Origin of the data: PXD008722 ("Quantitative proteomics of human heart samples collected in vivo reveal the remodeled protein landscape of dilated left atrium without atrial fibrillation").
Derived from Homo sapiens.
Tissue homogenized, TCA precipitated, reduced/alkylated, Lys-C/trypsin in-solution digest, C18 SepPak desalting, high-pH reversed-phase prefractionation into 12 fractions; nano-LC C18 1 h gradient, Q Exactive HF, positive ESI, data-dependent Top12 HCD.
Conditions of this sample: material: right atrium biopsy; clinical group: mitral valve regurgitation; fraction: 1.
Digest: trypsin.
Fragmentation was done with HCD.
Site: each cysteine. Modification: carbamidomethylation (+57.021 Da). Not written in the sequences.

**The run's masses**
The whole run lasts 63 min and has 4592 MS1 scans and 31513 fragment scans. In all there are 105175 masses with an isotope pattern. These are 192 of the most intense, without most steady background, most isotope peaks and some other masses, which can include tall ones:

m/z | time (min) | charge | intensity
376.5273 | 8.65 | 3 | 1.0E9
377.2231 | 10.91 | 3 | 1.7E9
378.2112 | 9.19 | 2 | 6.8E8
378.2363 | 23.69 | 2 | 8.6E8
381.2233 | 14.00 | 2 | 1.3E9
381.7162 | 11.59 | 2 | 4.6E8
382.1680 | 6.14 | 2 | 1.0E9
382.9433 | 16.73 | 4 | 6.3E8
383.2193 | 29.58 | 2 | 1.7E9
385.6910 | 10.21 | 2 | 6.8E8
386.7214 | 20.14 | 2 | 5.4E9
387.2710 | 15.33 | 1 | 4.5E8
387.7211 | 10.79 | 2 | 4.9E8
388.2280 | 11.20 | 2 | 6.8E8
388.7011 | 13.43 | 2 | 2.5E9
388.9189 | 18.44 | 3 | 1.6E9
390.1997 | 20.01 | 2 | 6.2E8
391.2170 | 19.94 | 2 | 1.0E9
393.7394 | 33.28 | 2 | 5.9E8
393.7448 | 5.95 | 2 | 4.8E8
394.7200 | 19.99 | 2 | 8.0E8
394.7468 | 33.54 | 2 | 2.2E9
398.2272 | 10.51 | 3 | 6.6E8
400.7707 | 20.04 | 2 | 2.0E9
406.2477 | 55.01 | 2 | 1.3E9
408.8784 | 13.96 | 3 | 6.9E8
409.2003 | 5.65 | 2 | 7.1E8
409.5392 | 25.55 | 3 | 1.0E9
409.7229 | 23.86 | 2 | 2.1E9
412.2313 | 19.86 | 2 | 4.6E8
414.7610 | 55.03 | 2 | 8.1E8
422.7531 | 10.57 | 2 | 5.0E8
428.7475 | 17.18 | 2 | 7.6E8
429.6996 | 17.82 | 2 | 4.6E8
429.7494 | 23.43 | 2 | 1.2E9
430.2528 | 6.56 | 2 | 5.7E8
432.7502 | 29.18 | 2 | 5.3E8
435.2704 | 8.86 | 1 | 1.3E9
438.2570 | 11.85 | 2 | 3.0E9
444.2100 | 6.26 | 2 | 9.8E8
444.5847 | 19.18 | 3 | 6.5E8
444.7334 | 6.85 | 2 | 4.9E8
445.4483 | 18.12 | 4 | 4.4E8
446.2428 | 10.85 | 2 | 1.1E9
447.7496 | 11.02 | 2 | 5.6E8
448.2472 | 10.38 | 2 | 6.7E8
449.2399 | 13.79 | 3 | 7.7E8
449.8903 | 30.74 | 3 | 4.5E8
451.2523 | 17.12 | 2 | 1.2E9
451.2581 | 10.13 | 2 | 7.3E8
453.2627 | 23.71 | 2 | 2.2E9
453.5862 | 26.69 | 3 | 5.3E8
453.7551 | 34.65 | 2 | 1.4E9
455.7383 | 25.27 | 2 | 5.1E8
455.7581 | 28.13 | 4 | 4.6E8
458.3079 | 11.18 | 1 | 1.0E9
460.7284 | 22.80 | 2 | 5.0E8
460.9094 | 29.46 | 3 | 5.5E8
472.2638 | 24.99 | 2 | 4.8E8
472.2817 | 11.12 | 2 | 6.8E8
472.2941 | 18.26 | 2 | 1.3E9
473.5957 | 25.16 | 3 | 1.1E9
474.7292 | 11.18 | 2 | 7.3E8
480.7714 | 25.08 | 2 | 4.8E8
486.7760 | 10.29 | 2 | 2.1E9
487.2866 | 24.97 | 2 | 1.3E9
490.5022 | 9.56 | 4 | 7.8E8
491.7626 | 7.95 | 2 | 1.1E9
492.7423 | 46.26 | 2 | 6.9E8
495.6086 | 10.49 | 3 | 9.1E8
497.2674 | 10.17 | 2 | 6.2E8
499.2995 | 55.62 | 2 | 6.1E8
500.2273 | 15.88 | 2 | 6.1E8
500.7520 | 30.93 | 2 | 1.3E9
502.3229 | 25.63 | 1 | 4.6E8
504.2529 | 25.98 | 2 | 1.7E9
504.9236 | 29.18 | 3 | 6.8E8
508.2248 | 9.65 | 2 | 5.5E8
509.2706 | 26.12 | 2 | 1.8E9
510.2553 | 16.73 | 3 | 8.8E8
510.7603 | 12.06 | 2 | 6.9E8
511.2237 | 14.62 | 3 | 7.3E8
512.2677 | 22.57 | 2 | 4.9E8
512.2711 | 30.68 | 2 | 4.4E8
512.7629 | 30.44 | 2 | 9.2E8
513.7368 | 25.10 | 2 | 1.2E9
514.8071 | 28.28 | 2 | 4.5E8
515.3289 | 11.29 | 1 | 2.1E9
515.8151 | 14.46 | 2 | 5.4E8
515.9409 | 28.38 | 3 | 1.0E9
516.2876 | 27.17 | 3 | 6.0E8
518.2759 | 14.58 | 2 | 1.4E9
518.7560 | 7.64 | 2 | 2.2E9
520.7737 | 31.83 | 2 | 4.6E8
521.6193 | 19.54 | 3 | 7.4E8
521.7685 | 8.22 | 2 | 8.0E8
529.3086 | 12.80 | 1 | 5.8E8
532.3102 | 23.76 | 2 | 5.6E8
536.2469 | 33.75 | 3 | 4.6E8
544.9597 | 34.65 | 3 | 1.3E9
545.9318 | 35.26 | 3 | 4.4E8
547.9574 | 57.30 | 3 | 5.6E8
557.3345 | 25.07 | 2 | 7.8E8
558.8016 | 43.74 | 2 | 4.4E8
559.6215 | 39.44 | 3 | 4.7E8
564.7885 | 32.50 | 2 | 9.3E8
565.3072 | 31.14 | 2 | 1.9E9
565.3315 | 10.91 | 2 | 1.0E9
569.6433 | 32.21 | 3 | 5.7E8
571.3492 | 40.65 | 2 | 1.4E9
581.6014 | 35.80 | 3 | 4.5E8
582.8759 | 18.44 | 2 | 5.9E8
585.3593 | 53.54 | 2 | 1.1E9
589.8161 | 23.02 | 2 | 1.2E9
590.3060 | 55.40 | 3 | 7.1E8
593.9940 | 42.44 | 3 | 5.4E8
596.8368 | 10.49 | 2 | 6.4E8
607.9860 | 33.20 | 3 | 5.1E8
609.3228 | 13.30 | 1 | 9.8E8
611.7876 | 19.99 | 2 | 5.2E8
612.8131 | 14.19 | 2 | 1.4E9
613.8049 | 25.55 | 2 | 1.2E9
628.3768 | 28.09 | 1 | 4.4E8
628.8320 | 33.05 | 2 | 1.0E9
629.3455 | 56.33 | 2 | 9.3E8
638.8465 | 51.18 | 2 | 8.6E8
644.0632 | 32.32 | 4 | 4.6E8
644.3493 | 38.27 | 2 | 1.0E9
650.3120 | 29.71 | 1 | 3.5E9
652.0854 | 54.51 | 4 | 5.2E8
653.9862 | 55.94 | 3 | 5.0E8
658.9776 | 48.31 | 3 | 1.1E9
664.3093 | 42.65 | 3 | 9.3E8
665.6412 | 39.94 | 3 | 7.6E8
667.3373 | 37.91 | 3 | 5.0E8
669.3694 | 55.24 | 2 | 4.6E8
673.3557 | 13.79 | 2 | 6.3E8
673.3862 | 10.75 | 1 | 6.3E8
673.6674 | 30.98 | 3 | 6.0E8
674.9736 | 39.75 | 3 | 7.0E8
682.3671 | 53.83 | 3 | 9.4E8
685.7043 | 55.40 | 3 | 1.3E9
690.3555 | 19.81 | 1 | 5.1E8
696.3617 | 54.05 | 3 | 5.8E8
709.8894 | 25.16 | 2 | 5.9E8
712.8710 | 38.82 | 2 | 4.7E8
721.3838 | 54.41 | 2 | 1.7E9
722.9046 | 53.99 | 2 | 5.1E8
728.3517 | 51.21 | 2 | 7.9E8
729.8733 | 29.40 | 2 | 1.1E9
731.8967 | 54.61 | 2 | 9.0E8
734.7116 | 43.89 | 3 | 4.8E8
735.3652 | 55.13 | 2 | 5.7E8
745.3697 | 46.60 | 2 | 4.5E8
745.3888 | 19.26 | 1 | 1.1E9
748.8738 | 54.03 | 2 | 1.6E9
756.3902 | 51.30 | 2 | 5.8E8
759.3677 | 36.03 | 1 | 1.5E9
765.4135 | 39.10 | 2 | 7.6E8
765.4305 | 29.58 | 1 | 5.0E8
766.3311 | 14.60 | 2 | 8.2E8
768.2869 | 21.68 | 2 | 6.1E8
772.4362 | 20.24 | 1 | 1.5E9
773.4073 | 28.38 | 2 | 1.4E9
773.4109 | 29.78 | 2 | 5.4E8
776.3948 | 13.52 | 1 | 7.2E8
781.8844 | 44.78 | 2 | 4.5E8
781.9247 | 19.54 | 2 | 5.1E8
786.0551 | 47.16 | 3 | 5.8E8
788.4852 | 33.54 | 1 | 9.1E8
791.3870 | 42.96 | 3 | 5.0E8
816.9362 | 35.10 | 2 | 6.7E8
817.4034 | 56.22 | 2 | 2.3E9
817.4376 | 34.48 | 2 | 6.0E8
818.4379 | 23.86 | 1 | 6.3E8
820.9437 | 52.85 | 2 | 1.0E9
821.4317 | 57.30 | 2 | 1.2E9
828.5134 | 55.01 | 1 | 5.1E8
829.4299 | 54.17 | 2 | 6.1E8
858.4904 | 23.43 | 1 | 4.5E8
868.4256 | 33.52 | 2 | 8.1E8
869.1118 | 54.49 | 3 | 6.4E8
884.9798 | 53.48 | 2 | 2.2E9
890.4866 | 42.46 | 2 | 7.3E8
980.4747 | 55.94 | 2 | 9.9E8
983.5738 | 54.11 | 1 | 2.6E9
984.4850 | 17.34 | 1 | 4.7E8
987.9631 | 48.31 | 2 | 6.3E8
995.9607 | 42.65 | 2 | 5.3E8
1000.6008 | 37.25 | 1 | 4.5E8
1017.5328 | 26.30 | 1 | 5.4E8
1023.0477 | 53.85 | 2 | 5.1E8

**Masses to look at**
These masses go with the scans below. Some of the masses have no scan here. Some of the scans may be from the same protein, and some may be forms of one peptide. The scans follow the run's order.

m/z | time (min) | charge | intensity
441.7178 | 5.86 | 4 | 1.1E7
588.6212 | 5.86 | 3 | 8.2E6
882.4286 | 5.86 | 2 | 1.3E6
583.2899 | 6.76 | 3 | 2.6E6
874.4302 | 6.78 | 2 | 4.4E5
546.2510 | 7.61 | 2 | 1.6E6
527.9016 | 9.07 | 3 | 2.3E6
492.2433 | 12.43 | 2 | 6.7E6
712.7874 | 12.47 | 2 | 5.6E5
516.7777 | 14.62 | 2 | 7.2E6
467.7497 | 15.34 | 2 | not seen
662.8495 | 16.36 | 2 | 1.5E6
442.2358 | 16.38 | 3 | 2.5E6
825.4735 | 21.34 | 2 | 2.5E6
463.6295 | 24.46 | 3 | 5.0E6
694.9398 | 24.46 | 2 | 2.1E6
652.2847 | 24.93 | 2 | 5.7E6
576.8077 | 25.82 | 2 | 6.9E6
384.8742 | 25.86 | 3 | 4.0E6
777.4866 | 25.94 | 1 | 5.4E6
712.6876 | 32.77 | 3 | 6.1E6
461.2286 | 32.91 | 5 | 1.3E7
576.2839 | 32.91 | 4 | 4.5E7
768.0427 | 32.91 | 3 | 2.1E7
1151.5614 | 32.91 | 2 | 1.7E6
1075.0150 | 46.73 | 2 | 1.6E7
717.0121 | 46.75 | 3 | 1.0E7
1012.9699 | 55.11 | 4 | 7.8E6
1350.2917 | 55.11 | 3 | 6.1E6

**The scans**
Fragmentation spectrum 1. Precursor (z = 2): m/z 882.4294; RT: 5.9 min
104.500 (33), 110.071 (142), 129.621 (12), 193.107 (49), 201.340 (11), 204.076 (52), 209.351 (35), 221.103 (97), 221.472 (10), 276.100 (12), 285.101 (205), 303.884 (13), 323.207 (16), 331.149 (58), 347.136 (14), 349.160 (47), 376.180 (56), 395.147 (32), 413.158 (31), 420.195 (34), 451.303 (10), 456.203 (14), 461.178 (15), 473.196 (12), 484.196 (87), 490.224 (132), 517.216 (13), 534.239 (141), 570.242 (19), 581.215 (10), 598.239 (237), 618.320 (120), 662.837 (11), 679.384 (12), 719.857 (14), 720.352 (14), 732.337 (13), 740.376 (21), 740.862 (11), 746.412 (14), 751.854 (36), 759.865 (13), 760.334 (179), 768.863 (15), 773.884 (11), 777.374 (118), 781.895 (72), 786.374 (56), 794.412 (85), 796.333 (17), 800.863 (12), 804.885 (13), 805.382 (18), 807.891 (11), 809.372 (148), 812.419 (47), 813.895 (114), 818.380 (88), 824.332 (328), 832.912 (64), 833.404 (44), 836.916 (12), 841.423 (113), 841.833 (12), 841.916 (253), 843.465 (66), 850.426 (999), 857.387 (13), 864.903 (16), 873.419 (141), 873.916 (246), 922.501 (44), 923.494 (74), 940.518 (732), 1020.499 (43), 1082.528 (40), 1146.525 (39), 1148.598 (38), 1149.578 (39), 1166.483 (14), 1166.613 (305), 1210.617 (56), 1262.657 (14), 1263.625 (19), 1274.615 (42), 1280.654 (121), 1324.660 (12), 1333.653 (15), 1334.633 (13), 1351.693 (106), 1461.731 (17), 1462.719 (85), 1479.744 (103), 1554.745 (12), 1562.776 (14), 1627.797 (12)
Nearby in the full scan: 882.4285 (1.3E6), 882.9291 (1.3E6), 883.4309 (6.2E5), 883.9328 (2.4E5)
Assignment: HM[+15.9949]QANPEPPKKNNDK, 99%
Protein: Ras suppressor protein 1 (RSU1, Q15404)
Matched peaks: 110.071 is imm H; 221.103 is b(2)-CH4SO; 276.100 is int M[+15.9949]Q; 285.101 is b(2); 323.207 is int PPK; 347.136 is int M[+15.9949]QA; 349.160 is b(3)-CH4SO; 376.180 is y(3); 395.147 is b(3)-H2O; 413.158 is b(3); 420.195 is b(4)-CH4SO; 451.303 is int PPKK; 456.203 is a(4); 461.178 is int M[+15.9949]QAN; 473.196 is y(4)-NH3; 484.196 is b(4); 490.224 is y(4); 534.239 is b(5)-CH4SO; 570.242 is a(5); 581.215 is b(5)-NH3; 598.239 is b(5); 618.320 is y(5); 679.384 is int PPKKNN; 740.376 is y(13)++; 746.412 is y(6); 751.854 is b(13)++; 760.334 is b(7)-CH4SO; 781.895 is y(14)-CH4SO++; 796.333 is a(7); 800.863 is b(14)-NH3++; 804.885 is y(14)-H2O++; 805.382 is y(14)-NH3++; 809.372 is b(14)++; 813.895 is y(14)++; 824.332 is b(7); 843.465 is y(7); 850.426 is prec-CH4SO++; 857.387 is b(8)-CH4SO; 873.419 is prec-H2O++; 873.916 is prec-NH3++; 922.501 is y(8)-H2O; 923.494 is y(8)-NH3; 940.518 is y(8); 1082.528 is b(10)-CH4SO; 1146.525 is b(10); 1148.598 is y(10)-H2O; 1149.578 is y(10)-NH3; 1166.613 is y(10); 1263.625 is y(11)-NH3; 1274.615 is b(11); 1280.654 is y(11); 1351.693 is y(12); 1461.731 is y(13)-H2O; 1462.719 is y(13)-NH3; 1479.744 is y(13); 1562.776 is y(14)-CH4SO

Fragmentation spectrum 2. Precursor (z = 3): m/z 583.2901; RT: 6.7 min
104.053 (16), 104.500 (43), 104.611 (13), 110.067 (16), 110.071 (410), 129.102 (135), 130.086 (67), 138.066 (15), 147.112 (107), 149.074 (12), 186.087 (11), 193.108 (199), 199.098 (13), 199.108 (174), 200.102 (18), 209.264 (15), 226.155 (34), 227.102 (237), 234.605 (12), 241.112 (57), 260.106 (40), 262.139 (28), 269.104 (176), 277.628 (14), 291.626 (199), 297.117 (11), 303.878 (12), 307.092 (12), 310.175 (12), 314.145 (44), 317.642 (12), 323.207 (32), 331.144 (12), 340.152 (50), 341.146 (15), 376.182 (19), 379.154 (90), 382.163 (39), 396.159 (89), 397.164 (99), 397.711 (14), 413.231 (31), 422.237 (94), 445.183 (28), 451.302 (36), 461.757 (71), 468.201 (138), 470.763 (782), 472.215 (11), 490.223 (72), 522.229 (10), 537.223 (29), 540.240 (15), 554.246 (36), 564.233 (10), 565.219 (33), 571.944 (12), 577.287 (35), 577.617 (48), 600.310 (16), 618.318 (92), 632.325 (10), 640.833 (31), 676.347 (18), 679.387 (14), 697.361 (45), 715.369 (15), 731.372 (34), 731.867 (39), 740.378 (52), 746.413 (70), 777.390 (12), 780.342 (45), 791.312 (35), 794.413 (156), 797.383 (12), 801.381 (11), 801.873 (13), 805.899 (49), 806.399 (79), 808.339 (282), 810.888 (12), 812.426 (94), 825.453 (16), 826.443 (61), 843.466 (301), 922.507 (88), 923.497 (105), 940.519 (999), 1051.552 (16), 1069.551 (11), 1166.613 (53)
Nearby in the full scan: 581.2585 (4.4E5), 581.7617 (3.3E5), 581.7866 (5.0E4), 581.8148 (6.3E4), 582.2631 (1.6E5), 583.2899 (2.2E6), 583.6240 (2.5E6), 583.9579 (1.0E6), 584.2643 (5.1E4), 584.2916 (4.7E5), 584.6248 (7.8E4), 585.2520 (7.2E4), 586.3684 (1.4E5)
Relative to scan 1, this peptide measures about 16.00 Da lighter. Recurring here: scan 1's y(3), y(4), y(5), y(6), y(7), y(8), y(10) and y(13)++. Moved by the same mass, divided by the ion's charge: scan 1's b(2) to 269.104, b(3) to 397.164, b(4) to 468.201, b(7) to 808.339, b(14)++ to 801.381.
Assignment: HMQANPEPPKKNNDK, 99%
Protein: Ras suppressor protein 1 (RSU1, Q15404)
Matched peaks: 104.053 is imm M; 110.071 is imm H; 129.102 is y(1)-H2O; 130.086 is y(1)-NH3; 147.112 is y(1); 186.087 is int AN; 199.108 is int PE-CO; 200.102 is int QA; 226.155 is int PK; 227.102 is int PE; 234.605 is b(4)++; 241.112 is a(2); 260.106 is int MQ; 262.139 is y(2); 269.104 is b(2); 291.626 is b(5)++; 314.145 is int QAN; 323.207 is int PPK; 331.144 is b(6)-H2O++; 340.152 is b(6)++; 341.146 is int NPE; 376.182 is y(3); 379.154 is b(3)-H2O; 396.159 is b(7)-NH3++; 397.164 is b(3); 413.231 is y(7)-H2O++; 422.237 is y(7)++; 445.183 is int MQAN; 451.302 is int PPKK; 461.757 is y(8)-H2O++; 468.201 is b(4); 470.763 is y(8)++; 472.215 is y(4)-H2O; 490.223 is y(4); 564.233 is b(5)-H2O; 565.219 is b(5)-NH3; 577.287 is prec-H2O+++; 577.617 is prec-NH3+++; 600.310 is y(5)-H2O; 618.318 is y(5); 640.833 is y(11)++; 676.347 is y(12)++; 679.387 is int PPKKNN; 697.361 is int PKKNND; 731.372 is y(13)-H2O++; 731.867 is y(13)-NH3++; 740.378 is y(13)++; 746.413 is y(6); 780.342 is a(7); 791.312 is b(7)-NH3; 797.383 is y(14)-NH3++; 801.381 is b(14)++; 805.899 is y(14)++; 806.399 is y(14)++ isotope; 808.339 is b(7); 825.453 is y(7)-H2O; 826.443 is y(7)-NH3; 843.466 is y(7); 922.507 is y(8)-H2O; 923.497 is y(8)-NH3; 940.519 is y(8); 1051.552 is y(9)-H2O; 1069.551 is y(9); 1166.613 is y(10)

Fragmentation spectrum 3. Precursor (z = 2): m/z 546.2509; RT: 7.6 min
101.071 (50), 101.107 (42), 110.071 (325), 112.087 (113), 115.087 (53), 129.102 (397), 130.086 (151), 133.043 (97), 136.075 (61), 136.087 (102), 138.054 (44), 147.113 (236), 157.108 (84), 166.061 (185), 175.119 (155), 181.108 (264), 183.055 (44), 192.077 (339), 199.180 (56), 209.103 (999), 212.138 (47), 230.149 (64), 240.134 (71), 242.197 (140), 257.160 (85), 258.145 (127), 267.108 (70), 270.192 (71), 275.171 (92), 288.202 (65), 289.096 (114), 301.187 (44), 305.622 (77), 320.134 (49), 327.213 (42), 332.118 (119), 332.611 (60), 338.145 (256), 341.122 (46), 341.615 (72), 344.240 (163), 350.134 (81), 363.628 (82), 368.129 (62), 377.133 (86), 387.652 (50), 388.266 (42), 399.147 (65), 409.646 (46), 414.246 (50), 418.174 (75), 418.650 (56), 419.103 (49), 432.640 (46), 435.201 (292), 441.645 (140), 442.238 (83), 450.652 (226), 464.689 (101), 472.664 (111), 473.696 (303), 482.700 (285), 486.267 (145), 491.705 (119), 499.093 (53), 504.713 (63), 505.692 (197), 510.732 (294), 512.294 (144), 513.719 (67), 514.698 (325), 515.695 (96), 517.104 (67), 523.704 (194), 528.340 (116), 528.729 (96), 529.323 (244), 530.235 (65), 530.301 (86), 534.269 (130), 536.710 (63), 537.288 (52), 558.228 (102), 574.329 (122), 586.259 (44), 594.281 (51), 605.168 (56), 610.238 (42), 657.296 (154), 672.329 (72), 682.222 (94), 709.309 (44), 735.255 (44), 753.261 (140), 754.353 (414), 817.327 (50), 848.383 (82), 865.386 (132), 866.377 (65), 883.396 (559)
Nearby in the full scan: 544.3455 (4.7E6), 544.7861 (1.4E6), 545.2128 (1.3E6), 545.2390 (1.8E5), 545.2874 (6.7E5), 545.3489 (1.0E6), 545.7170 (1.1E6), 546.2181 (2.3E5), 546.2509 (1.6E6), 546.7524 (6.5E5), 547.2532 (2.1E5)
Assignment: AHEGYVCQK, 99%
Protein: Transcription factor IIIA (GTF3A, Q92664)
Matched peaks: 101.071 is imm Q; 101.107 is imm K; 110.071 is imm H; 129.102 is y(1)-H2O; 130.086 is y(1)-NH3; 133.043 is imm C(cam); 136.075 is imm Y; 147.113 is y(1); 181.108 is a(2); 209.103 is b(2); 257.160 is y(2)-H2O; 258.145 is y(2)-NH3; 275.171 is y(2); 320.134 is b(3)-H2O; 338.145 is b(3); 350.134 is int EGY; 418.174 is y(3)-NH3; 435.201 is y(3); 510.732 is y(8)++; 530.235 is a(5); 534.269 is y(4); 558.228 is b(5); 657.296 is b(6); 754.353 is y(6); 817.327 is b(7); 865.386 is y(7)-H2O; 866.377 is y(7)-NH3; 883.396 is y(7)

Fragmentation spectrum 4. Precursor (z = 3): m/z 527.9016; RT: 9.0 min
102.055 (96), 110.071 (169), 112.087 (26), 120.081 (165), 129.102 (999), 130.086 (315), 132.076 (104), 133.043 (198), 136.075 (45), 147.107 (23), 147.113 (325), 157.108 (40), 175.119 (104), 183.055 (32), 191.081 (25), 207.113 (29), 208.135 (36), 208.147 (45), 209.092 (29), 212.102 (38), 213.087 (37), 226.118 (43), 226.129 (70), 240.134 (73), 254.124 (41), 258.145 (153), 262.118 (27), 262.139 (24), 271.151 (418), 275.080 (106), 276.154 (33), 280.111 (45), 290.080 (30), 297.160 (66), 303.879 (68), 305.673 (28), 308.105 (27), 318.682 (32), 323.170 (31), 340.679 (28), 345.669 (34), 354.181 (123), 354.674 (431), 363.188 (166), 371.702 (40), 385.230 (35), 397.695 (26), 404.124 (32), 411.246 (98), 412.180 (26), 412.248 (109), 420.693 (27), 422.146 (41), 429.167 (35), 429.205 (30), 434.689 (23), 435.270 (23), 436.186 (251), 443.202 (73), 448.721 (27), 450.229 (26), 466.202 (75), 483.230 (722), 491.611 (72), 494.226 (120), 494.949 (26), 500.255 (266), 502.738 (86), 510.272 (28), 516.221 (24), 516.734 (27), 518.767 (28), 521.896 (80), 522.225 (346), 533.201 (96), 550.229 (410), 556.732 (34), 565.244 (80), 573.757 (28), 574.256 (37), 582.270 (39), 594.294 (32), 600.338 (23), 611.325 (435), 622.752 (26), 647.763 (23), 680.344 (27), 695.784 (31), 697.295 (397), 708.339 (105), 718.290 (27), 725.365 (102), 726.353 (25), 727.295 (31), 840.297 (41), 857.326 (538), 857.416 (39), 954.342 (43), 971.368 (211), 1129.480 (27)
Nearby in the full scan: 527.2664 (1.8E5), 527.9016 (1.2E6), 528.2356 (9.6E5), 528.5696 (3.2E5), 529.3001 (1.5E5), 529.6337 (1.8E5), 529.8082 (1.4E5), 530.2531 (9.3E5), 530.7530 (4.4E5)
Assignment: RNPDKNCFNCEK, 99%
Protein: Dihydropyrimidine dehydrogenase [NADP(+)] (DPYD, Q12882)
Matched peaks: 102.055 is imm E; 112.087 is imm R-NH3; 120.081 is imm F; 129.102 is y(1)-H2O; 130.086 is y(1)-NH3; 133.043 is imm C(cam); 147.113 is y(1); 212.102 is int NP; 213.087 is int PD; 254.124 is b(2)-NH3; 258.145 is y(2)-H2O; 262.118 is int FN; 271.151 is b(2); 275.080 is int NC; 276.154 is y(2); 280.111 is int CF-CO; 290.080 is int CE; 297.160 is b(5)-H2O++; 308.105 is int CF; 354.181 is b(6)-H2O++; 354.674 is b(6)-NH3++; 363.188 is b(6)++; 404.124 is int NCE; 422.146 is int NCF; 429.167 is y(6)++; 434.689 is b(7)-NH3++; 436.186 is y(3); 443.202 is b(7)++; 466.202 is b(4)-NH3; 483.230 is b(4); 516.734 is b(8)++; 521.896 is prec-H2O+++; 522.225 is prec-NH3+++; 533.201 is y(4)-NH3; 550.229 is y(4); 565.244 is b(9)-NH3++; 573.757 is b(9)++; 574.256 is b(9)++ isotope; 594.294 is b(5)-NH3; 611.325 is b(5); 647.763 is y(10)-NH3++; 697.295 is y(5); 708.339 is b(6)-NH3; 718.290 is b(11)++; 725.365 is b(6); 840.297 is y(6)-NH3; 857.326 is y(6); 954.342 is y(7)-NH3; 971.368 is y(7); 1129.480 is b(9)-NH3

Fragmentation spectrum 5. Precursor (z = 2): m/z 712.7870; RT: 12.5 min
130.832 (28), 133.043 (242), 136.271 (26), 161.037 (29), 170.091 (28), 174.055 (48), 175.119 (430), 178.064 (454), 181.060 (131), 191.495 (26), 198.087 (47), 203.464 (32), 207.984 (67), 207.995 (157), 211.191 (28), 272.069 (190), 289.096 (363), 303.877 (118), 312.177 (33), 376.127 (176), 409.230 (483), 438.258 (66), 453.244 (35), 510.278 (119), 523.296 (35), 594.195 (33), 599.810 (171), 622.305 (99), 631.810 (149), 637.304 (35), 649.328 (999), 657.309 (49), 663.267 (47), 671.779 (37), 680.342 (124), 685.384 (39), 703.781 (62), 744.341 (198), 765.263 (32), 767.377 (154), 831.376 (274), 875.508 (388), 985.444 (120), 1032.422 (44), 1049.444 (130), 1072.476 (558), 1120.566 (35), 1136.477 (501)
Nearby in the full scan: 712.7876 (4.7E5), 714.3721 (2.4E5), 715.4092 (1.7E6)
Assignment: CQSW[+31.9898]SSM[+15.9949]TPHR, 90%
Protein: Plasminogen (PLG, P00747) (or a close relative)
Matched peaks: 133.043 is a(1); 175.119 is y(1); 272.069 is b(2)-NH3; 289.096 is b(2); 312.177 is y(2); 376.127 is b(3); 409.230 is y(3); 510.278 is y(4); 594.195 is b(4); 657.309 is y(5); 680.342 is y(6)-CH4SO; 703.781 is prec-H2O++; 744.341 is y(6); 767.377 is y(7)-CH4SO; 831.376 is y(7); 985.444 is y(8)-CH4SO; 1032.422 is y(8)-NH3; 1049.444 is y(8); 1072.476 is y(9)-CH4SO; 1136.477 is y(9)

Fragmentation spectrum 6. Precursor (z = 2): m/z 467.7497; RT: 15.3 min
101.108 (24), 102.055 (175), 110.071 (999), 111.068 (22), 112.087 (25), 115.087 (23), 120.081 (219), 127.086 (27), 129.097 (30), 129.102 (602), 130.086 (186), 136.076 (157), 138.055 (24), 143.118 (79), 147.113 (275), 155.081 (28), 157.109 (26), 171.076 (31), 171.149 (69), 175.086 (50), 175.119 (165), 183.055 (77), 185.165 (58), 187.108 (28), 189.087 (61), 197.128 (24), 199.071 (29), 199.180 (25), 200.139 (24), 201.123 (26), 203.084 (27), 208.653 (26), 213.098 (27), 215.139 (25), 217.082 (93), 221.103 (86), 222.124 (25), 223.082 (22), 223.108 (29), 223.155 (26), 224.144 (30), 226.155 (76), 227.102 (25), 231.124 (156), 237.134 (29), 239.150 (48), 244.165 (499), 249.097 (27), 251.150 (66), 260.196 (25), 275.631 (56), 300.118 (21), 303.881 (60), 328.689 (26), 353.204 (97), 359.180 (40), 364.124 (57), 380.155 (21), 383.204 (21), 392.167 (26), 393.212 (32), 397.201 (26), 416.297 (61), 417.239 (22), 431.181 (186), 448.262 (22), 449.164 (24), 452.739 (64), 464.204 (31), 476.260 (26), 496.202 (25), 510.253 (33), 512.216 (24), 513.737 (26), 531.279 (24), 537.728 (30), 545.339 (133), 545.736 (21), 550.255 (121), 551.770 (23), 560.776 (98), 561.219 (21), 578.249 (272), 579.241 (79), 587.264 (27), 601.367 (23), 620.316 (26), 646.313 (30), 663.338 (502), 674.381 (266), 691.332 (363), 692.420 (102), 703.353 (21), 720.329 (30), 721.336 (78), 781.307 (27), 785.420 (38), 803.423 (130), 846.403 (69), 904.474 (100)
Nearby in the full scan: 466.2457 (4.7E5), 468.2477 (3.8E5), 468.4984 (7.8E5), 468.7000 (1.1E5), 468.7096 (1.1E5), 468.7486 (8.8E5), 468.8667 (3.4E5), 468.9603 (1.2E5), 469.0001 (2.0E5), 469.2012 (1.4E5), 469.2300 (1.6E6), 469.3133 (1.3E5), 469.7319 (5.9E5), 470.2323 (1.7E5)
Assignment: RNCFIPK, 35%
Protein: Dihydropyrimidine dehydrogenase [NADP(+)] (DPYD, Q12882), if the peptide is right
Matched peaks: 101.108 is imm K; 112.087 is imm R-NH3; 120.081 is imm F; 129.102 is y(1)-H2O; 130.086 is y(1)-NH3; 147.113 is y(1); 226.155 is y(2)-H2O; 244.165 is y(2); 431.181 is b(3); 550.255 is a(4); 561.219 is b(4)-NH3; 578.249 is b(4); 663.338 is a(5); 691.332 is b(5)
Looks chimeric with: QKHVSGITDTEEERIK, charge 4, m/z 468.25; its peaks: 260.196 is y(2); 416.297 is y(3); 545.339 is y(4); 674.381 is y(5); 803.423 is y(6); 904.474 is y(7)

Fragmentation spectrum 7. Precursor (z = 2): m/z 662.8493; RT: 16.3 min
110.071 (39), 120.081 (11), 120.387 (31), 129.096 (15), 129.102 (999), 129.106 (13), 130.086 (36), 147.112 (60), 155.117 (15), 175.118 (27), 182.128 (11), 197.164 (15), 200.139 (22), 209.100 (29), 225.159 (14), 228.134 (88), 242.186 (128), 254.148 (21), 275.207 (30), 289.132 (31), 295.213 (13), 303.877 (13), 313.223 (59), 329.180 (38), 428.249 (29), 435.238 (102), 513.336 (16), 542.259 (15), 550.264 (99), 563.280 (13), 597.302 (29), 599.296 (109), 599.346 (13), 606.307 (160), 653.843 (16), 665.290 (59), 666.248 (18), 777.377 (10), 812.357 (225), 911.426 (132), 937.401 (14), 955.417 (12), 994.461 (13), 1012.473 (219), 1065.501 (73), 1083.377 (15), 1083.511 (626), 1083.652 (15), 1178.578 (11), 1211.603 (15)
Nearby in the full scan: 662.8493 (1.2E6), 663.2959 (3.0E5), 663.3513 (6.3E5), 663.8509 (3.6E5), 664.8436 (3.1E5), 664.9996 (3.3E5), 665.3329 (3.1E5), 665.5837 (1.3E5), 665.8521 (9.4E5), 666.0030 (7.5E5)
Assignment: IKATVFDDCKK, 99%
Protein: Syntaxin-binding protein 3 (STXBP3, O00186)
Matched peaks: 120.081 is imm F; 129.102 is y(1)-H2O; 130.086 is y(1)-NH3; 147.112 is y(1); 200.139 is int KA; 225.159 is b(2)-NH3; 242.186 is b(2); 275.207 is y(2); 289.132 is int CK; 295.213 is b(3)-H2O; 313.223 is b(3); 435.238 is y(3); 513.336 is b(5); 542.259 is y(9)++; 550.264 is y(4); 597.302 is y(10)-H2O++; 606.307 is y(10)++; 653.843 is prec-H2O++; 665.290 is y(5); 812.357 is y(6); 911.426 is y(7); 994.461 is y(8)-H2O; 1012.473 is y(8); 1065.501 is y(9)-H2O; 1083.511 is y(9); 1178.578 is b(10); 1211.603 is y(10)

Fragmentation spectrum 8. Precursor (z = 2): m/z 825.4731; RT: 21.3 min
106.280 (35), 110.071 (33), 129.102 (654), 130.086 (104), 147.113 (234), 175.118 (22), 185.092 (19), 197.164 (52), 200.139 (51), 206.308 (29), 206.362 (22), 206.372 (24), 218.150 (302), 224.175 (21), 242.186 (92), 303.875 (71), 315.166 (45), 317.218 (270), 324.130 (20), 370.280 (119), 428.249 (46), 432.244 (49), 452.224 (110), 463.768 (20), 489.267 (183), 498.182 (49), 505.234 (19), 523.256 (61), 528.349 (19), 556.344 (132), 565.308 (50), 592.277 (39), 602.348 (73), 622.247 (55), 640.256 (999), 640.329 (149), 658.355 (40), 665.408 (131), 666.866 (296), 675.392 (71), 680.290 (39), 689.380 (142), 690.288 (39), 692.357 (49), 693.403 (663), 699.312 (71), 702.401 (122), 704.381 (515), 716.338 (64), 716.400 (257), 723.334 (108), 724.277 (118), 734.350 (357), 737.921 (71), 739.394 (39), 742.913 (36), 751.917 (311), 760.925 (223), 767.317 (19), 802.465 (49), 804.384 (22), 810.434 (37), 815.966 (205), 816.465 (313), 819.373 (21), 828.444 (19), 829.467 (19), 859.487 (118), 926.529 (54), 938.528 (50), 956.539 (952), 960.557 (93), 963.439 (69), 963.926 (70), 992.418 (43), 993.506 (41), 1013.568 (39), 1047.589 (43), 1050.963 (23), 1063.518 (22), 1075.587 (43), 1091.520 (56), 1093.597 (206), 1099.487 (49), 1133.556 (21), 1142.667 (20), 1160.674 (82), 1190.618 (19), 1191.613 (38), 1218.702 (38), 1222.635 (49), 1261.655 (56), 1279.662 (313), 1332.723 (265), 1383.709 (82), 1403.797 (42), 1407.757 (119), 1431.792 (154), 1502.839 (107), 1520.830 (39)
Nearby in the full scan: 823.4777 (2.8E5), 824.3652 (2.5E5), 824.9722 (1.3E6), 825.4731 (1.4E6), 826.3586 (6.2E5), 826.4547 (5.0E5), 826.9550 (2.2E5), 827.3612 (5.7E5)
Assignment: unidentified

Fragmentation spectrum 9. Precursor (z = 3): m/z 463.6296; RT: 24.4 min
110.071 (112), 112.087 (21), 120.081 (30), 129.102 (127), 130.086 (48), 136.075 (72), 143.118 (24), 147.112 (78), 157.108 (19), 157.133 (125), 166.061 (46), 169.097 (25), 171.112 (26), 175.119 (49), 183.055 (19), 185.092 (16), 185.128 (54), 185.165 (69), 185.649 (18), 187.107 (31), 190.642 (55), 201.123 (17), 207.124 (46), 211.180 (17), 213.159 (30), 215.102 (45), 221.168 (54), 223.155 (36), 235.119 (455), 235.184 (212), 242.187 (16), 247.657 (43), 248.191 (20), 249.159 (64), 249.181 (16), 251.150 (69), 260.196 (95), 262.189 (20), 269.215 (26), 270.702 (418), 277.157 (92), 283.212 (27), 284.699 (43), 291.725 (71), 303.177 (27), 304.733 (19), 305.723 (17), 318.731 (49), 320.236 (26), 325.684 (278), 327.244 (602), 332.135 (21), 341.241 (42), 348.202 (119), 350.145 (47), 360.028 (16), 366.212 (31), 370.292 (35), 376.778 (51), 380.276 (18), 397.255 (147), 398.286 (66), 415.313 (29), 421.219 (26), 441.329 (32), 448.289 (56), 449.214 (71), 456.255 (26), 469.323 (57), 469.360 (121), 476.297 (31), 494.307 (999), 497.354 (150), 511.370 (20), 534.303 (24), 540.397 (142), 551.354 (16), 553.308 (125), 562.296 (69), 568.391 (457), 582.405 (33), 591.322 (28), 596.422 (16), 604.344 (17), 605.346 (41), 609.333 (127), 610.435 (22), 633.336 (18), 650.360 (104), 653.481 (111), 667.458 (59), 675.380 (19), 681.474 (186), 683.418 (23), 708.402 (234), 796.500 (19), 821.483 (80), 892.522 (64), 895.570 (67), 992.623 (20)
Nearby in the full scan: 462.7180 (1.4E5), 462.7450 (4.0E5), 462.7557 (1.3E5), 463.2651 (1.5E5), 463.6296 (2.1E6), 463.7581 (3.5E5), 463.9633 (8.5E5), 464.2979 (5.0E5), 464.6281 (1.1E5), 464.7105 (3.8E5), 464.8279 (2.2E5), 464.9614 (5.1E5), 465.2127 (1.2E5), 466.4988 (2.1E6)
Assignment: RKLVAIVDPHIK, 99%
Protein: Neutral alpha-glucosidase AB (GANAB, Q14697)
Matched peaks: 110.071 is imm H; 112.087 is imm R-NH3; 129.102 is y(1)-H2O; 130.086 is y(1)-NH3; 147.112 is y(1); 190.642 is b(3)-H2O++; 242.187 is y(2)-H2O; 247.657 is y(4)++; 249.181 is b(4)++; 260.196 is y(2); 284.699 is b(5)++; 341.241 is b(6)++; 348.202 is int PHI; 350.145 is int DPH; 370.292 is a(3); 380.276 is b(3)-H2O; 397.255 is y(3); 398.286 is b(3); 448.289 is b(8)++; 449.214 is int VDPH; 469.360 is a(4); 476.297 is y(4)-H2O; 494.307 is y(4); 497.354 is b(4); 540.397 is a(5); 568.391 is b(5); 591.322 is y(5)-H2O; 609.333 is y(5); 653.481 is a(6); 681.474 is b(6); 708.402 is y(6); 821.483 is y(7); 892.522 is y(8); 895.570 is b(8); 992.623 is b(9)

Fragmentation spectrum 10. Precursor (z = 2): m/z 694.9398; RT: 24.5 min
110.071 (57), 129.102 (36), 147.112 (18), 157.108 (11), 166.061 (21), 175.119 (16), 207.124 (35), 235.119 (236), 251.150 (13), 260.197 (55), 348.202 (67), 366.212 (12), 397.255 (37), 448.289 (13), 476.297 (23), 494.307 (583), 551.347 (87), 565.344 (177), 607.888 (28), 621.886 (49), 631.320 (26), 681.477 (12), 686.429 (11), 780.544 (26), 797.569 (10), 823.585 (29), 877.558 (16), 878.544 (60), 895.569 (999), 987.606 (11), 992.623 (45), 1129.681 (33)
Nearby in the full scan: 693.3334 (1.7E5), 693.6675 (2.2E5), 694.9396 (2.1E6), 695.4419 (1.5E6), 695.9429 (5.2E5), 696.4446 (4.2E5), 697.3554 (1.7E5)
Same neutral mass as scan 9, at another charge and at about the same time. Recurring here: scan 9's b(6), b(8), b(8)++, b(9), y(1), y(2), y(3) and y(4).
Assignment: RKLVAIVDPHIK, 99%
Protein: Neutral alpha-glucosidase AB (GANAB, Q14697)
Matched peaks: 110.071 is imm H; 129.102 is y(1)-H2O; 147.112 is y(1); 207.124 is int PH-CO; 235.119 is int PH; 251.150 is int HI; 260.197 is y(2); 348.202 is int PHI; 397.255 is y(3); 448.289 is b(8)++; 476.297 is y(4)-H2O; 494.307 is y(4); 565.344 is b(10)++; 607.888 is y(11)-H2O++; 621.886 is b(11)++; 681.477 is b(6); 686.429 is prec-NH3++; 780.544 is b(7); 877.558 is b(8)-H2O; 878.544 is b(8)-NH3; 895.569 is b(8); 992.623 is b(9); 1129.681 is b(10)

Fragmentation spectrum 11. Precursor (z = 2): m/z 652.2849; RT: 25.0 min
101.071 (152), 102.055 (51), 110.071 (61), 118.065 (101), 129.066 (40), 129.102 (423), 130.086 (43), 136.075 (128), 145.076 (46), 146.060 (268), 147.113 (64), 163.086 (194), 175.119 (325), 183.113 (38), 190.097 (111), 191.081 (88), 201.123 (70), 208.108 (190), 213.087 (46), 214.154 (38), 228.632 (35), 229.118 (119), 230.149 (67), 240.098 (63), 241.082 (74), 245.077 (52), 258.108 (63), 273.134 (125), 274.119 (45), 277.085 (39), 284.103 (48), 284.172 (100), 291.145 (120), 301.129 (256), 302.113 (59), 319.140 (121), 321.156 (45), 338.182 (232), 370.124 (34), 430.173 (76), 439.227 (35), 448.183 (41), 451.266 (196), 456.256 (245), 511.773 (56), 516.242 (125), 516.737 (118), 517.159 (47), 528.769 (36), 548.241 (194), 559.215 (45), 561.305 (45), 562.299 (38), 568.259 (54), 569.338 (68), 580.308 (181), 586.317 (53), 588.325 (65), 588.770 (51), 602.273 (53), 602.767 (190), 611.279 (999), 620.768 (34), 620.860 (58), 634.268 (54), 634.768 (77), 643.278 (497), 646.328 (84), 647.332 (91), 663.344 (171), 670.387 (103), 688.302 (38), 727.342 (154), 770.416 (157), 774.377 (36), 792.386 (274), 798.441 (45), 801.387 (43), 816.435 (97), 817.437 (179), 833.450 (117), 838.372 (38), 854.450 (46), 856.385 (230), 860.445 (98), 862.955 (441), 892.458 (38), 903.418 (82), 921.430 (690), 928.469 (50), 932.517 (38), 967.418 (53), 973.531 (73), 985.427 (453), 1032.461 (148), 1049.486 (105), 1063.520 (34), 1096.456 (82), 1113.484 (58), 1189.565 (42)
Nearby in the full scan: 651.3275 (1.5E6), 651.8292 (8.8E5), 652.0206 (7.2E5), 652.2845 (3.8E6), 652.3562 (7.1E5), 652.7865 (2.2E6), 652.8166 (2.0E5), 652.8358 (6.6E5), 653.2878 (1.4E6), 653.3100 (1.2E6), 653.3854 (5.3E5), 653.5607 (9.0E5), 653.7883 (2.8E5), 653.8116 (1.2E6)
Assignment: unassigned

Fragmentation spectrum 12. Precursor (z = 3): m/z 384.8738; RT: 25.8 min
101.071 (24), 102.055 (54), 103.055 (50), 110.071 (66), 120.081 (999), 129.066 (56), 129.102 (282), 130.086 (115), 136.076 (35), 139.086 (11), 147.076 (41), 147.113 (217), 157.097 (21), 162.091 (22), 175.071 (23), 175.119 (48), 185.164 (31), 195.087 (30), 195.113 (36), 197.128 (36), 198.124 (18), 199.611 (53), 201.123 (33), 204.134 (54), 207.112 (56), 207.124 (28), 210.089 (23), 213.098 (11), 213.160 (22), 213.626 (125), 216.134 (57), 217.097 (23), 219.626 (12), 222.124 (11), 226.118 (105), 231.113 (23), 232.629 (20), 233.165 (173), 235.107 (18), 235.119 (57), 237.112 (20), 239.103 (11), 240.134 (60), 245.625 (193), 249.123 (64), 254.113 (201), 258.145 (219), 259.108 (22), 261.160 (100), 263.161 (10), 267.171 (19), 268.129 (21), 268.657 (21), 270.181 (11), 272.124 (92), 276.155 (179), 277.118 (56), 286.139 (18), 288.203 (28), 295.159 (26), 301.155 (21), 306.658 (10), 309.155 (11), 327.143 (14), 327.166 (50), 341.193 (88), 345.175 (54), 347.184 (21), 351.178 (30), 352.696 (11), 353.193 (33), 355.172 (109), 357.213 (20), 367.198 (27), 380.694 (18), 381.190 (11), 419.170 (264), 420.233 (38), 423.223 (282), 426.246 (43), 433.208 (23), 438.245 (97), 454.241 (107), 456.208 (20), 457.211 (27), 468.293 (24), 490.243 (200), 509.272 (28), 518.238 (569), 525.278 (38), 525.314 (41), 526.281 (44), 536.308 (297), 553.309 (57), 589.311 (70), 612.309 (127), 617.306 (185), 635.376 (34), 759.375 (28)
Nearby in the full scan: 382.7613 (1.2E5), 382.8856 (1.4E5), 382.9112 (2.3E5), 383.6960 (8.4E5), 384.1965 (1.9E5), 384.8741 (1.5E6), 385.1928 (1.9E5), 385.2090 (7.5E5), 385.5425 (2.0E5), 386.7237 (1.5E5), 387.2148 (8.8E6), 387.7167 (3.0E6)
Assignment: M[+15.9949]RDVVLFEK, 99%
Protein: Plasminogen (PLG, P00747) (or a close relative)
Matched peaks: 102.055 is imm E; 120.081 is imm F; 129.102 is y(1)-H2O; 130.086 is y(1)-NH3; 147.113 is y(1); 185.164 is int VL-CO; 210.089 is b(3)++; 213.160 is int VL; 233.165 is int LF-CO; 249.123 is int FE-CO; 258.145 is y(2)-H2O; 259.108 is int FE-H2O; 261.160 is int LF; 268.657 is y(4)++; 276.155 is y(2); 277.118 is int FE; 309.155 is b(5)++; 355.172 is b(3)-CH4SO; 419.170 is b(3); 423.223 is y(3); 454.241 is b(4)-CH4SO; 490.243 is a(4); 518.238 is b(4); 536.308 is y(4); 553.309 is b(5)-CH4SO; 589.311 is a(5); 617.306 is b(5); 635.376 is y(5)

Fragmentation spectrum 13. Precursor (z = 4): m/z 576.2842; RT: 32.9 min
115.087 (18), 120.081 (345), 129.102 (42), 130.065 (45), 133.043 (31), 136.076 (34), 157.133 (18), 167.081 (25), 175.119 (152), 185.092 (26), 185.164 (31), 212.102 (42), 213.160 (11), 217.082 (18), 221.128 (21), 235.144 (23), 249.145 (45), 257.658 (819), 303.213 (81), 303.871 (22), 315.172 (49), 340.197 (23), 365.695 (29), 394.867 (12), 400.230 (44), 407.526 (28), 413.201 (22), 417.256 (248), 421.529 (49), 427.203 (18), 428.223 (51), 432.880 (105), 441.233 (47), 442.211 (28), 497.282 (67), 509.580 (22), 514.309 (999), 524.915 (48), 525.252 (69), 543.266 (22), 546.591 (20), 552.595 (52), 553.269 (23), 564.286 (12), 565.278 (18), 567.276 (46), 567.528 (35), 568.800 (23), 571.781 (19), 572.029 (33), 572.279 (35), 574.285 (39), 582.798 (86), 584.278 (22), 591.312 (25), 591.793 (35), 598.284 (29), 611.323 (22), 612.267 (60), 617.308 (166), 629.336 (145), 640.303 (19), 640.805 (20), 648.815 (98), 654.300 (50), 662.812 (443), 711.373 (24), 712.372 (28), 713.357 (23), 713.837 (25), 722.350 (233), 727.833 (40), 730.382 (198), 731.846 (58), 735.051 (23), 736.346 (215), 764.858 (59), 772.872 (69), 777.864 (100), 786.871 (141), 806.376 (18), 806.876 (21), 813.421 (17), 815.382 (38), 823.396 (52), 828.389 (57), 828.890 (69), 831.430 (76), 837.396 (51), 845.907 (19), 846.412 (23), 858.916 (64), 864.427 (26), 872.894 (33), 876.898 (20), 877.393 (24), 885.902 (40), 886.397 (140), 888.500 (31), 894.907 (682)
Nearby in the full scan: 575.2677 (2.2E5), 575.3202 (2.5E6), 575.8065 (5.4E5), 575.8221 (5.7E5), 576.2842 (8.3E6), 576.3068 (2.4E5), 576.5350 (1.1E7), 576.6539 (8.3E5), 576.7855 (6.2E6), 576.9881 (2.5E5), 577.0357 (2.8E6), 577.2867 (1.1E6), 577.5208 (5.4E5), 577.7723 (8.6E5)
Assignment: NPDRELRPWCFTTDPNKR, 98%
Protein: Plasminogen (PLG, P00747)
Matched peaks: 120.081 is imm F; 133.043 is imm C(cam); 175.119 is y(1); 212.102 is b(2); 217.082 is int TD; 249.145 is y(4)-NH3++; 257.658 is y(4)++; 303.213 is y(2); 315.172 is y(5)++; 340.197 is int PNK; 365.695 is y(6)++; 400.230 is y(3)-NH3; 417.256 is y(3); 441.233 is b(7)++; 442.211 is b(10)+++; 497.282 is y(4)-NH3; 514.309 is y(4); 524.915 is b(12)+++; 525.252 is b(12)+++ isotope; 564.286 is y(13)+++; 571.781 is prec-H2O++++; 572.029 is prec-NH3++++; 572.279 is prec-NH3++++ isotope; 574.285 is b(9)-NH3++; 582.798 is b(9)++; 584.278 is a(5); 611.323 is y(5)-H2O; 612.267 is b(5); 629.336 is y(5); 654.300 is b(10)-NH3++; 662.812 is b(10)++; 712.372 is y(6)-H2O; 713.357 is y(6)-NH3; 727.833 is b(11)-NH3++; 730.382 is y(6); 736.346 is b(11)++; 777.864 is b(12)-H2O++; 786.871 is b(12)++; 813.421 is y(7)-H2O; 828.389 is b(13)-H2O++; 828.890 is b(13)-H2O++ isotope; 831.430 is y(7); 837.396 is b(13)++; 864.427 is b(7)-NH3; 885.902 is b(14)-H2O++; 886.397 is b(14)-NH3++; 894.907 is b(14)++

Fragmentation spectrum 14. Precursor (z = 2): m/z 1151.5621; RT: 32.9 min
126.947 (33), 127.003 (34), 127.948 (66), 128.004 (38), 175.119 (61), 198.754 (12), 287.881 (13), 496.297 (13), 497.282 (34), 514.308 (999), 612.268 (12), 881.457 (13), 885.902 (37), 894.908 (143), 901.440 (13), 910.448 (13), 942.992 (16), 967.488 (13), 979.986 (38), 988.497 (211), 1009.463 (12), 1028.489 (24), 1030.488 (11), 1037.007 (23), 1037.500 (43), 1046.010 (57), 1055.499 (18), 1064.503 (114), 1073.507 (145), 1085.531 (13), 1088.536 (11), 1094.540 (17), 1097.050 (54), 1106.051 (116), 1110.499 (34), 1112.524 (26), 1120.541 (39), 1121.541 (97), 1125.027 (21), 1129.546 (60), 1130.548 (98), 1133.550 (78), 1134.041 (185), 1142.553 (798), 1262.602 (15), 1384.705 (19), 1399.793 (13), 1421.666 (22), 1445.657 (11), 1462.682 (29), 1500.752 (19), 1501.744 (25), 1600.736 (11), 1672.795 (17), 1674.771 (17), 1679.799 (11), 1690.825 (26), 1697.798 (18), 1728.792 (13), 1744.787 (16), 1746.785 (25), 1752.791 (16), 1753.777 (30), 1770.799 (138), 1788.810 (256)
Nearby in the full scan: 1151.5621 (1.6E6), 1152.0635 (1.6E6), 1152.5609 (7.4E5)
Same neutral mass as scan 13, in a different charge state and at about the same time. Recurring here: that scan's b(5), b(14)++, y(1) and y(4).
Assignment: NPDRELRPWCFTTDPNKR, 90%
Protein: Plasminogen (PLG, P00747)
Matched peaks: 175.119 is y(1); 496.297 is y(4)-H2O; 497.282 is y(4)-NH3; 514.308 is y(4); 612.268 is b(5); 881.457 is b(7); 885.902 is b(14)-H2O++; 894.908 is b(14)++; 901.440 is y(14)-H2O++; 910.448 is y(14)++; 979.986 is y(15)-NH3++; 988.497 is y(15)++; 1037.007 is y(16)-H2O++; 1037.500 is y(16)-NH3++; 1046.010 is y(16)++; 1055.499 is b(17)-H2O++; 1064.503 is b(17)++; 1085.531 is y(17)-H2O++; 1094.540 is y(17)++; 1142.553 is prec-H2O++; 1421.666 is y(11); 1770.799 is b(14)-H2O; 1788.810 is b(14)

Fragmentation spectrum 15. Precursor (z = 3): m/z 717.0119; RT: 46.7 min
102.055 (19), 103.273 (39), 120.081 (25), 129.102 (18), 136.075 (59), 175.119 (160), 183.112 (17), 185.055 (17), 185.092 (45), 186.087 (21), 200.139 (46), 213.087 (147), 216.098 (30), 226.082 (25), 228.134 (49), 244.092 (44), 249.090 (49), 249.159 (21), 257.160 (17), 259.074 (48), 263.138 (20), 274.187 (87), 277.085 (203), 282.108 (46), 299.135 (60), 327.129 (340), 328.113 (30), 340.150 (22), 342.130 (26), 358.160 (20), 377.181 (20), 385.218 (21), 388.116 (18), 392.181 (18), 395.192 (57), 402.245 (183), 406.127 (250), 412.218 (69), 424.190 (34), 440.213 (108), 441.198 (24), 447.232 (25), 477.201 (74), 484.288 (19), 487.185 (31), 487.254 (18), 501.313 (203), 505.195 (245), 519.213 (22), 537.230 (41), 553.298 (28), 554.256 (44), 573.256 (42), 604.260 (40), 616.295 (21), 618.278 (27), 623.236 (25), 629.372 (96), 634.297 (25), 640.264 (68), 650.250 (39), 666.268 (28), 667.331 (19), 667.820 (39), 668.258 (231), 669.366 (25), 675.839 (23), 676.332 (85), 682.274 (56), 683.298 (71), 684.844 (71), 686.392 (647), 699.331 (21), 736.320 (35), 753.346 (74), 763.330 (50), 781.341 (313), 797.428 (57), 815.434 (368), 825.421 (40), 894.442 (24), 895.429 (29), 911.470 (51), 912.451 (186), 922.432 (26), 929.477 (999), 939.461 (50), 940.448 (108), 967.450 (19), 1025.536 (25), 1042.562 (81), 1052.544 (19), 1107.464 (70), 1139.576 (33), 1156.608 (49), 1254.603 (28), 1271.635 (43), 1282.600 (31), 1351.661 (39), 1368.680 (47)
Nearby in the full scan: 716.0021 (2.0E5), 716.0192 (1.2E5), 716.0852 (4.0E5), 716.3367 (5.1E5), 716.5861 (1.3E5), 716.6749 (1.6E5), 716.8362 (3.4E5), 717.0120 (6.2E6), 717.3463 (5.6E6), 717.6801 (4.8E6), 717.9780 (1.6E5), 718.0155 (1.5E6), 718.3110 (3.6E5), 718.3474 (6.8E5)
Assignment: M[+15.9949]EEVYLPDNINEGQVQVR, 99%
Protein: Prostaglandin reductase 2 (PTGR2, Q8N8N7)
Matched peaks: 102.055 is imm E; 136.075 is imm Y; 175.119 is y(1); 186.087 is int GQ; 200.139 is int NI-CO; 213.087 is b(2)-CH4SO; 216.098 is int NE-CO; 226.082 is int NE-H2O; 228.134 is int NI; 244.092 is int NE; 249.090 is a(2); 257.160 is y(2)-NH3; 259.074 is b(2)-H2O; 263.138 is int VY; 274.187 is y(2); 277.085 is b(2); 327.129 is int PDN; 340.150 is int EEV-H2O; 342.130 is b(3)-CH4SO; 358.160 is int EEV; 385.218 is y(3)-NH3; 388.116 is b(3)-H2O; 392.181 is int EVY; 402.245 is y(3); 406.127 is b(3); 440.213 is int LPDN; 441.198 is b(4)-CH4SO; 477.201 is a(4); 484.288 is y(4)-NH3; 487.185 is b(4)-H2O; 501.313 is y(4); 505.195 is b(4); 554.256 is int PDNIN; 604.260 is b(5)-CH4SO; 629.372 is y(5); 640.264 is a(5); 650.250 is b(5)-H2O; 668.258 is b(5); 669.366 is y(6)-NH3; 675.839 is y(12)-H2O++; 676.332 is y(12)-NH3++; 683.298 is int PDNINE; 684.844 is y(12)++; 686.392 is y(6); 753.346 is a(6); 763.330 is b(6)-H2O; 781.341 is b(6); 797.428 is y(7)-H2O; 815.434 is y(7); 911.470 is y(8)-H2O; 912.451 is y(8)-NH3; 929.477 is y(8); 1025.536 is y(9)-NH3; 1042.562 is y(9); 1107.464 is b(9); 1139.576 is y(10)-NH3; 1156.608 is y(10); 1254.603 is y(11)-NH3; 1271.635 is y(11); 1351.661 is y(12)-NH3; 1368.680 is y(12)

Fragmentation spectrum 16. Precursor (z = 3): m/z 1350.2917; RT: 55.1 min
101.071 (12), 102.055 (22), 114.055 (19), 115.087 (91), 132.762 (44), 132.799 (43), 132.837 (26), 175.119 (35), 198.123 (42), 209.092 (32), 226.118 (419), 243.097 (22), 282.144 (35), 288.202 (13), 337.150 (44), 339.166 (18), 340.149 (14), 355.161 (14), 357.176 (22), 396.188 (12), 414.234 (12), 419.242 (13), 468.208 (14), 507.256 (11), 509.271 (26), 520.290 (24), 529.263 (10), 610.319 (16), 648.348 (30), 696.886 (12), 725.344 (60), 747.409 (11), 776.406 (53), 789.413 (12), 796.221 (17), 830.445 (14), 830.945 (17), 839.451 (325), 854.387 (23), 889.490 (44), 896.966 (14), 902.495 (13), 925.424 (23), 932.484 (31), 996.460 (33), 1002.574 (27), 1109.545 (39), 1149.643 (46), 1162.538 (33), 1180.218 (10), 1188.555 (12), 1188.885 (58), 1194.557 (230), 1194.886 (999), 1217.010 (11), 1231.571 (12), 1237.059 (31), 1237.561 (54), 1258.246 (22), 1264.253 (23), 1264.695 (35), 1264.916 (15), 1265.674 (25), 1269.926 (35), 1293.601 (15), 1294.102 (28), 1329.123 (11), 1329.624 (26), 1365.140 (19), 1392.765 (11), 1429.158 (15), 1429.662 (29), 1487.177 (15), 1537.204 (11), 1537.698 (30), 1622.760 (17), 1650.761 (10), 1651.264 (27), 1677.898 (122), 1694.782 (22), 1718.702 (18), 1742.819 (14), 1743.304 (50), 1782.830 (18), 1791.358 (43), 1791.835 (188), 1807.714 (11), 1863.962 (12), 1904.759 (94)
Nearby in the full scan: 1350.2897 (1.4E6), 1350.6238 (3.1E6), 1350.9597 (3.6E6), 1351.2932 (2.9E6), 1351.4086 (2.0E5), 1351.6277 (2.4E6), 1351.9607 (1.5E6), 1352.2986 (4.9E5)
Assignment: [+42.0106]-AEPQPPSGGLTDEAALSCCSDADPSTKDFLLQQTMLR, 99%
Protein: Lactoylglutathione lyase (GLO1, Q04760)
Matched peaks: 101.071 is imm Q; 102.055 is imm E; 114.055 is b(1); 175.119 is y(1); 243.097 is b(2); 282.144 is int PPS; 288.202 is y(2); 337.150 is int EPQ-H2O; 339.166 is int PPSG; 340.149 is b(3); 355.161 is int EPQ; 396.188 is int PPSGG; 414.234 is int PSTK; 419.242 is y(3); 468.208 is b(4); 507.256 is int PQPPS; 509.271 is int PPSGGL; 520.290 is y(4); 529.263 is int PSTKD; 648.348 is y(5); 696.886 is y(11)++; 747.409 is y(12)++; 776.406 is y(6); 830.445 is y(14)-H2O++; 830.945 is y(14)-NH3++; 839.451 is y(14)++; 889.490 is y(7); 896.966 is y(15)++; 932.484 is y(16)++; 1002.574 is y(8); 1149.643 is y(9); 1237.059 is y(21)++; 1237.561 is y(21)++ isotope; 1293.601 is y(22)++; 1294.102 is y(22)++ isotope; 1329.123 is y(23)++; 1329.624 is y(23)++ isotope; 1392.765 is y(11); 1429.158 is y(25)++; 1429.662 is y(25)++ isotope; 1537.204 is y(27)++; 1537.698 is y(27)++ isotope; 1650.761 is y(30)++; 1651.264 is y(30)++ isotope; 1677.898 is y(14); 1782.830 is y(33)-NH3++; 1863.962 is y(16)

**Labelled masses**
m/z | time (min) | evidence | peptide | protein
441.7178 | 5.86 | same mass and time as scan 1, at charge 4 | HM[+15.9949]QANPEPPKKNNDK | RSU1
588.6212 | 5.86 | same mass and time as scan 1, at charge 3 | HM[+15.9949]QANPEPPKKNNDK | RSU1
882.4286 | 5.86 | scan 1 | HM[+15.9949]QANPEPPKKNNDK | RSU1
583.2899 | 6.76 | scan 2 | HMQANPEPPKKNNDK | RSU1
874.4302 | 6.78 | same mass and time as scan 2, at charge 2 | HMQANPEPPKKNNDK | RSU1
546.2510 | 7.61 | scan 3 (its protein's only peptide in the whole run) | AHEGYVCQK | GTF3A (rests on one peptide)
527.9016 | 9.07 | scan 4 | RNPDKNCFNCEK | DPYD
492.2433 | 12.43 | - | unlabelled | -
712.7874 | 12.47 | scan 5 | CQSW[+31.9898]SSM[+15.9949]TPHR | PLG (or a close relative)
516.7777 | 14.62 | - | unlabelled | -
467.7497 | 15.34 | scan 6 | RNCFIPK (only a guess) | DPYD, if the peptide is right
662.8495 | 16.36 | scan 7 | IKATVFDDCKK | STXBP3
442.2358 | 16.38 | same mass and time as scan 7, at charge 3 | IKATVFDDCKK | STXBP3
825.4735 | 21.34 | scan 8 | unlabelled | -
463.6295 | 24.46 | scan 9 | RKLVAIVDPHIK | GANAB
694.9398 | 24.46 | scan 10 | RKLVAIVDPHIK | GANAB
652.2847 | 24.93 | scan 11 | unlabelled | -
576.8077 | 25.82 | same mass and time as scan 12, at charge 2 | M[+15.9949]RDVVLFEK | PLG (or a close relative)
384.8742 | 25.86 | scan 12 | M[+15.9949]RDVVLFEK | PLG (or a close relative)
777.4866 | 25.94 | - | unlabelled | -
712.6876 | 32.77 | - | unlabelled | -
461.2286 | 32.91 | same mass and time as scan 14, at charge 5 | NPDRELRPWCFTTDPNKR | PLG
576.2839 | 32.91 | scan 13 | NPDRELRPWCFTTDPNKR | PLG
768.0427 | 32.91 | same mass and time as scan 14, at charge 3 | NPDRELRPWCFTTDPNKR | PLG
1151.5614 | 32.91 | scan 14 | NPDRELRPWCFTTDPNKR | PLG
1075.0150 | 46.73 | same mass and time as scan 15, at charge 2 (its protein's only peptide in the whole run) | M[+15.9949]EEVYLPDNINEGQVQVR | PTGR2 (rests on one peptide)
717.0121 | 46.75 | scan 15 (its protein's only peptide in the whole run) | M[+15.9949]EEVYLPDNINEGQVQVR | PTGR2 (rests on one peptide)
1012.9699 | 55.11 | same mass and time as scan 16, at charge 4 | [+42.0106]-AEPQPPSGGLTDEAALSCCSDADPSTKDFLLQQTMLR | GLO1
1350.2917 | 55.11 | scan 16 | [+42.0106]-AEPQPPSGGLTDEAALSCCSDADPSTKDFLLQQTMLR | GLO1

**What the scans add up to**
- Scans 5, 12, 13 and 14: 3 peptides of Plasminogen (PLG, P00747). These scans cover residues 88-96, 236-253 and 398-408 of its 810 residues. 2 of the peptides could also come from a close relative.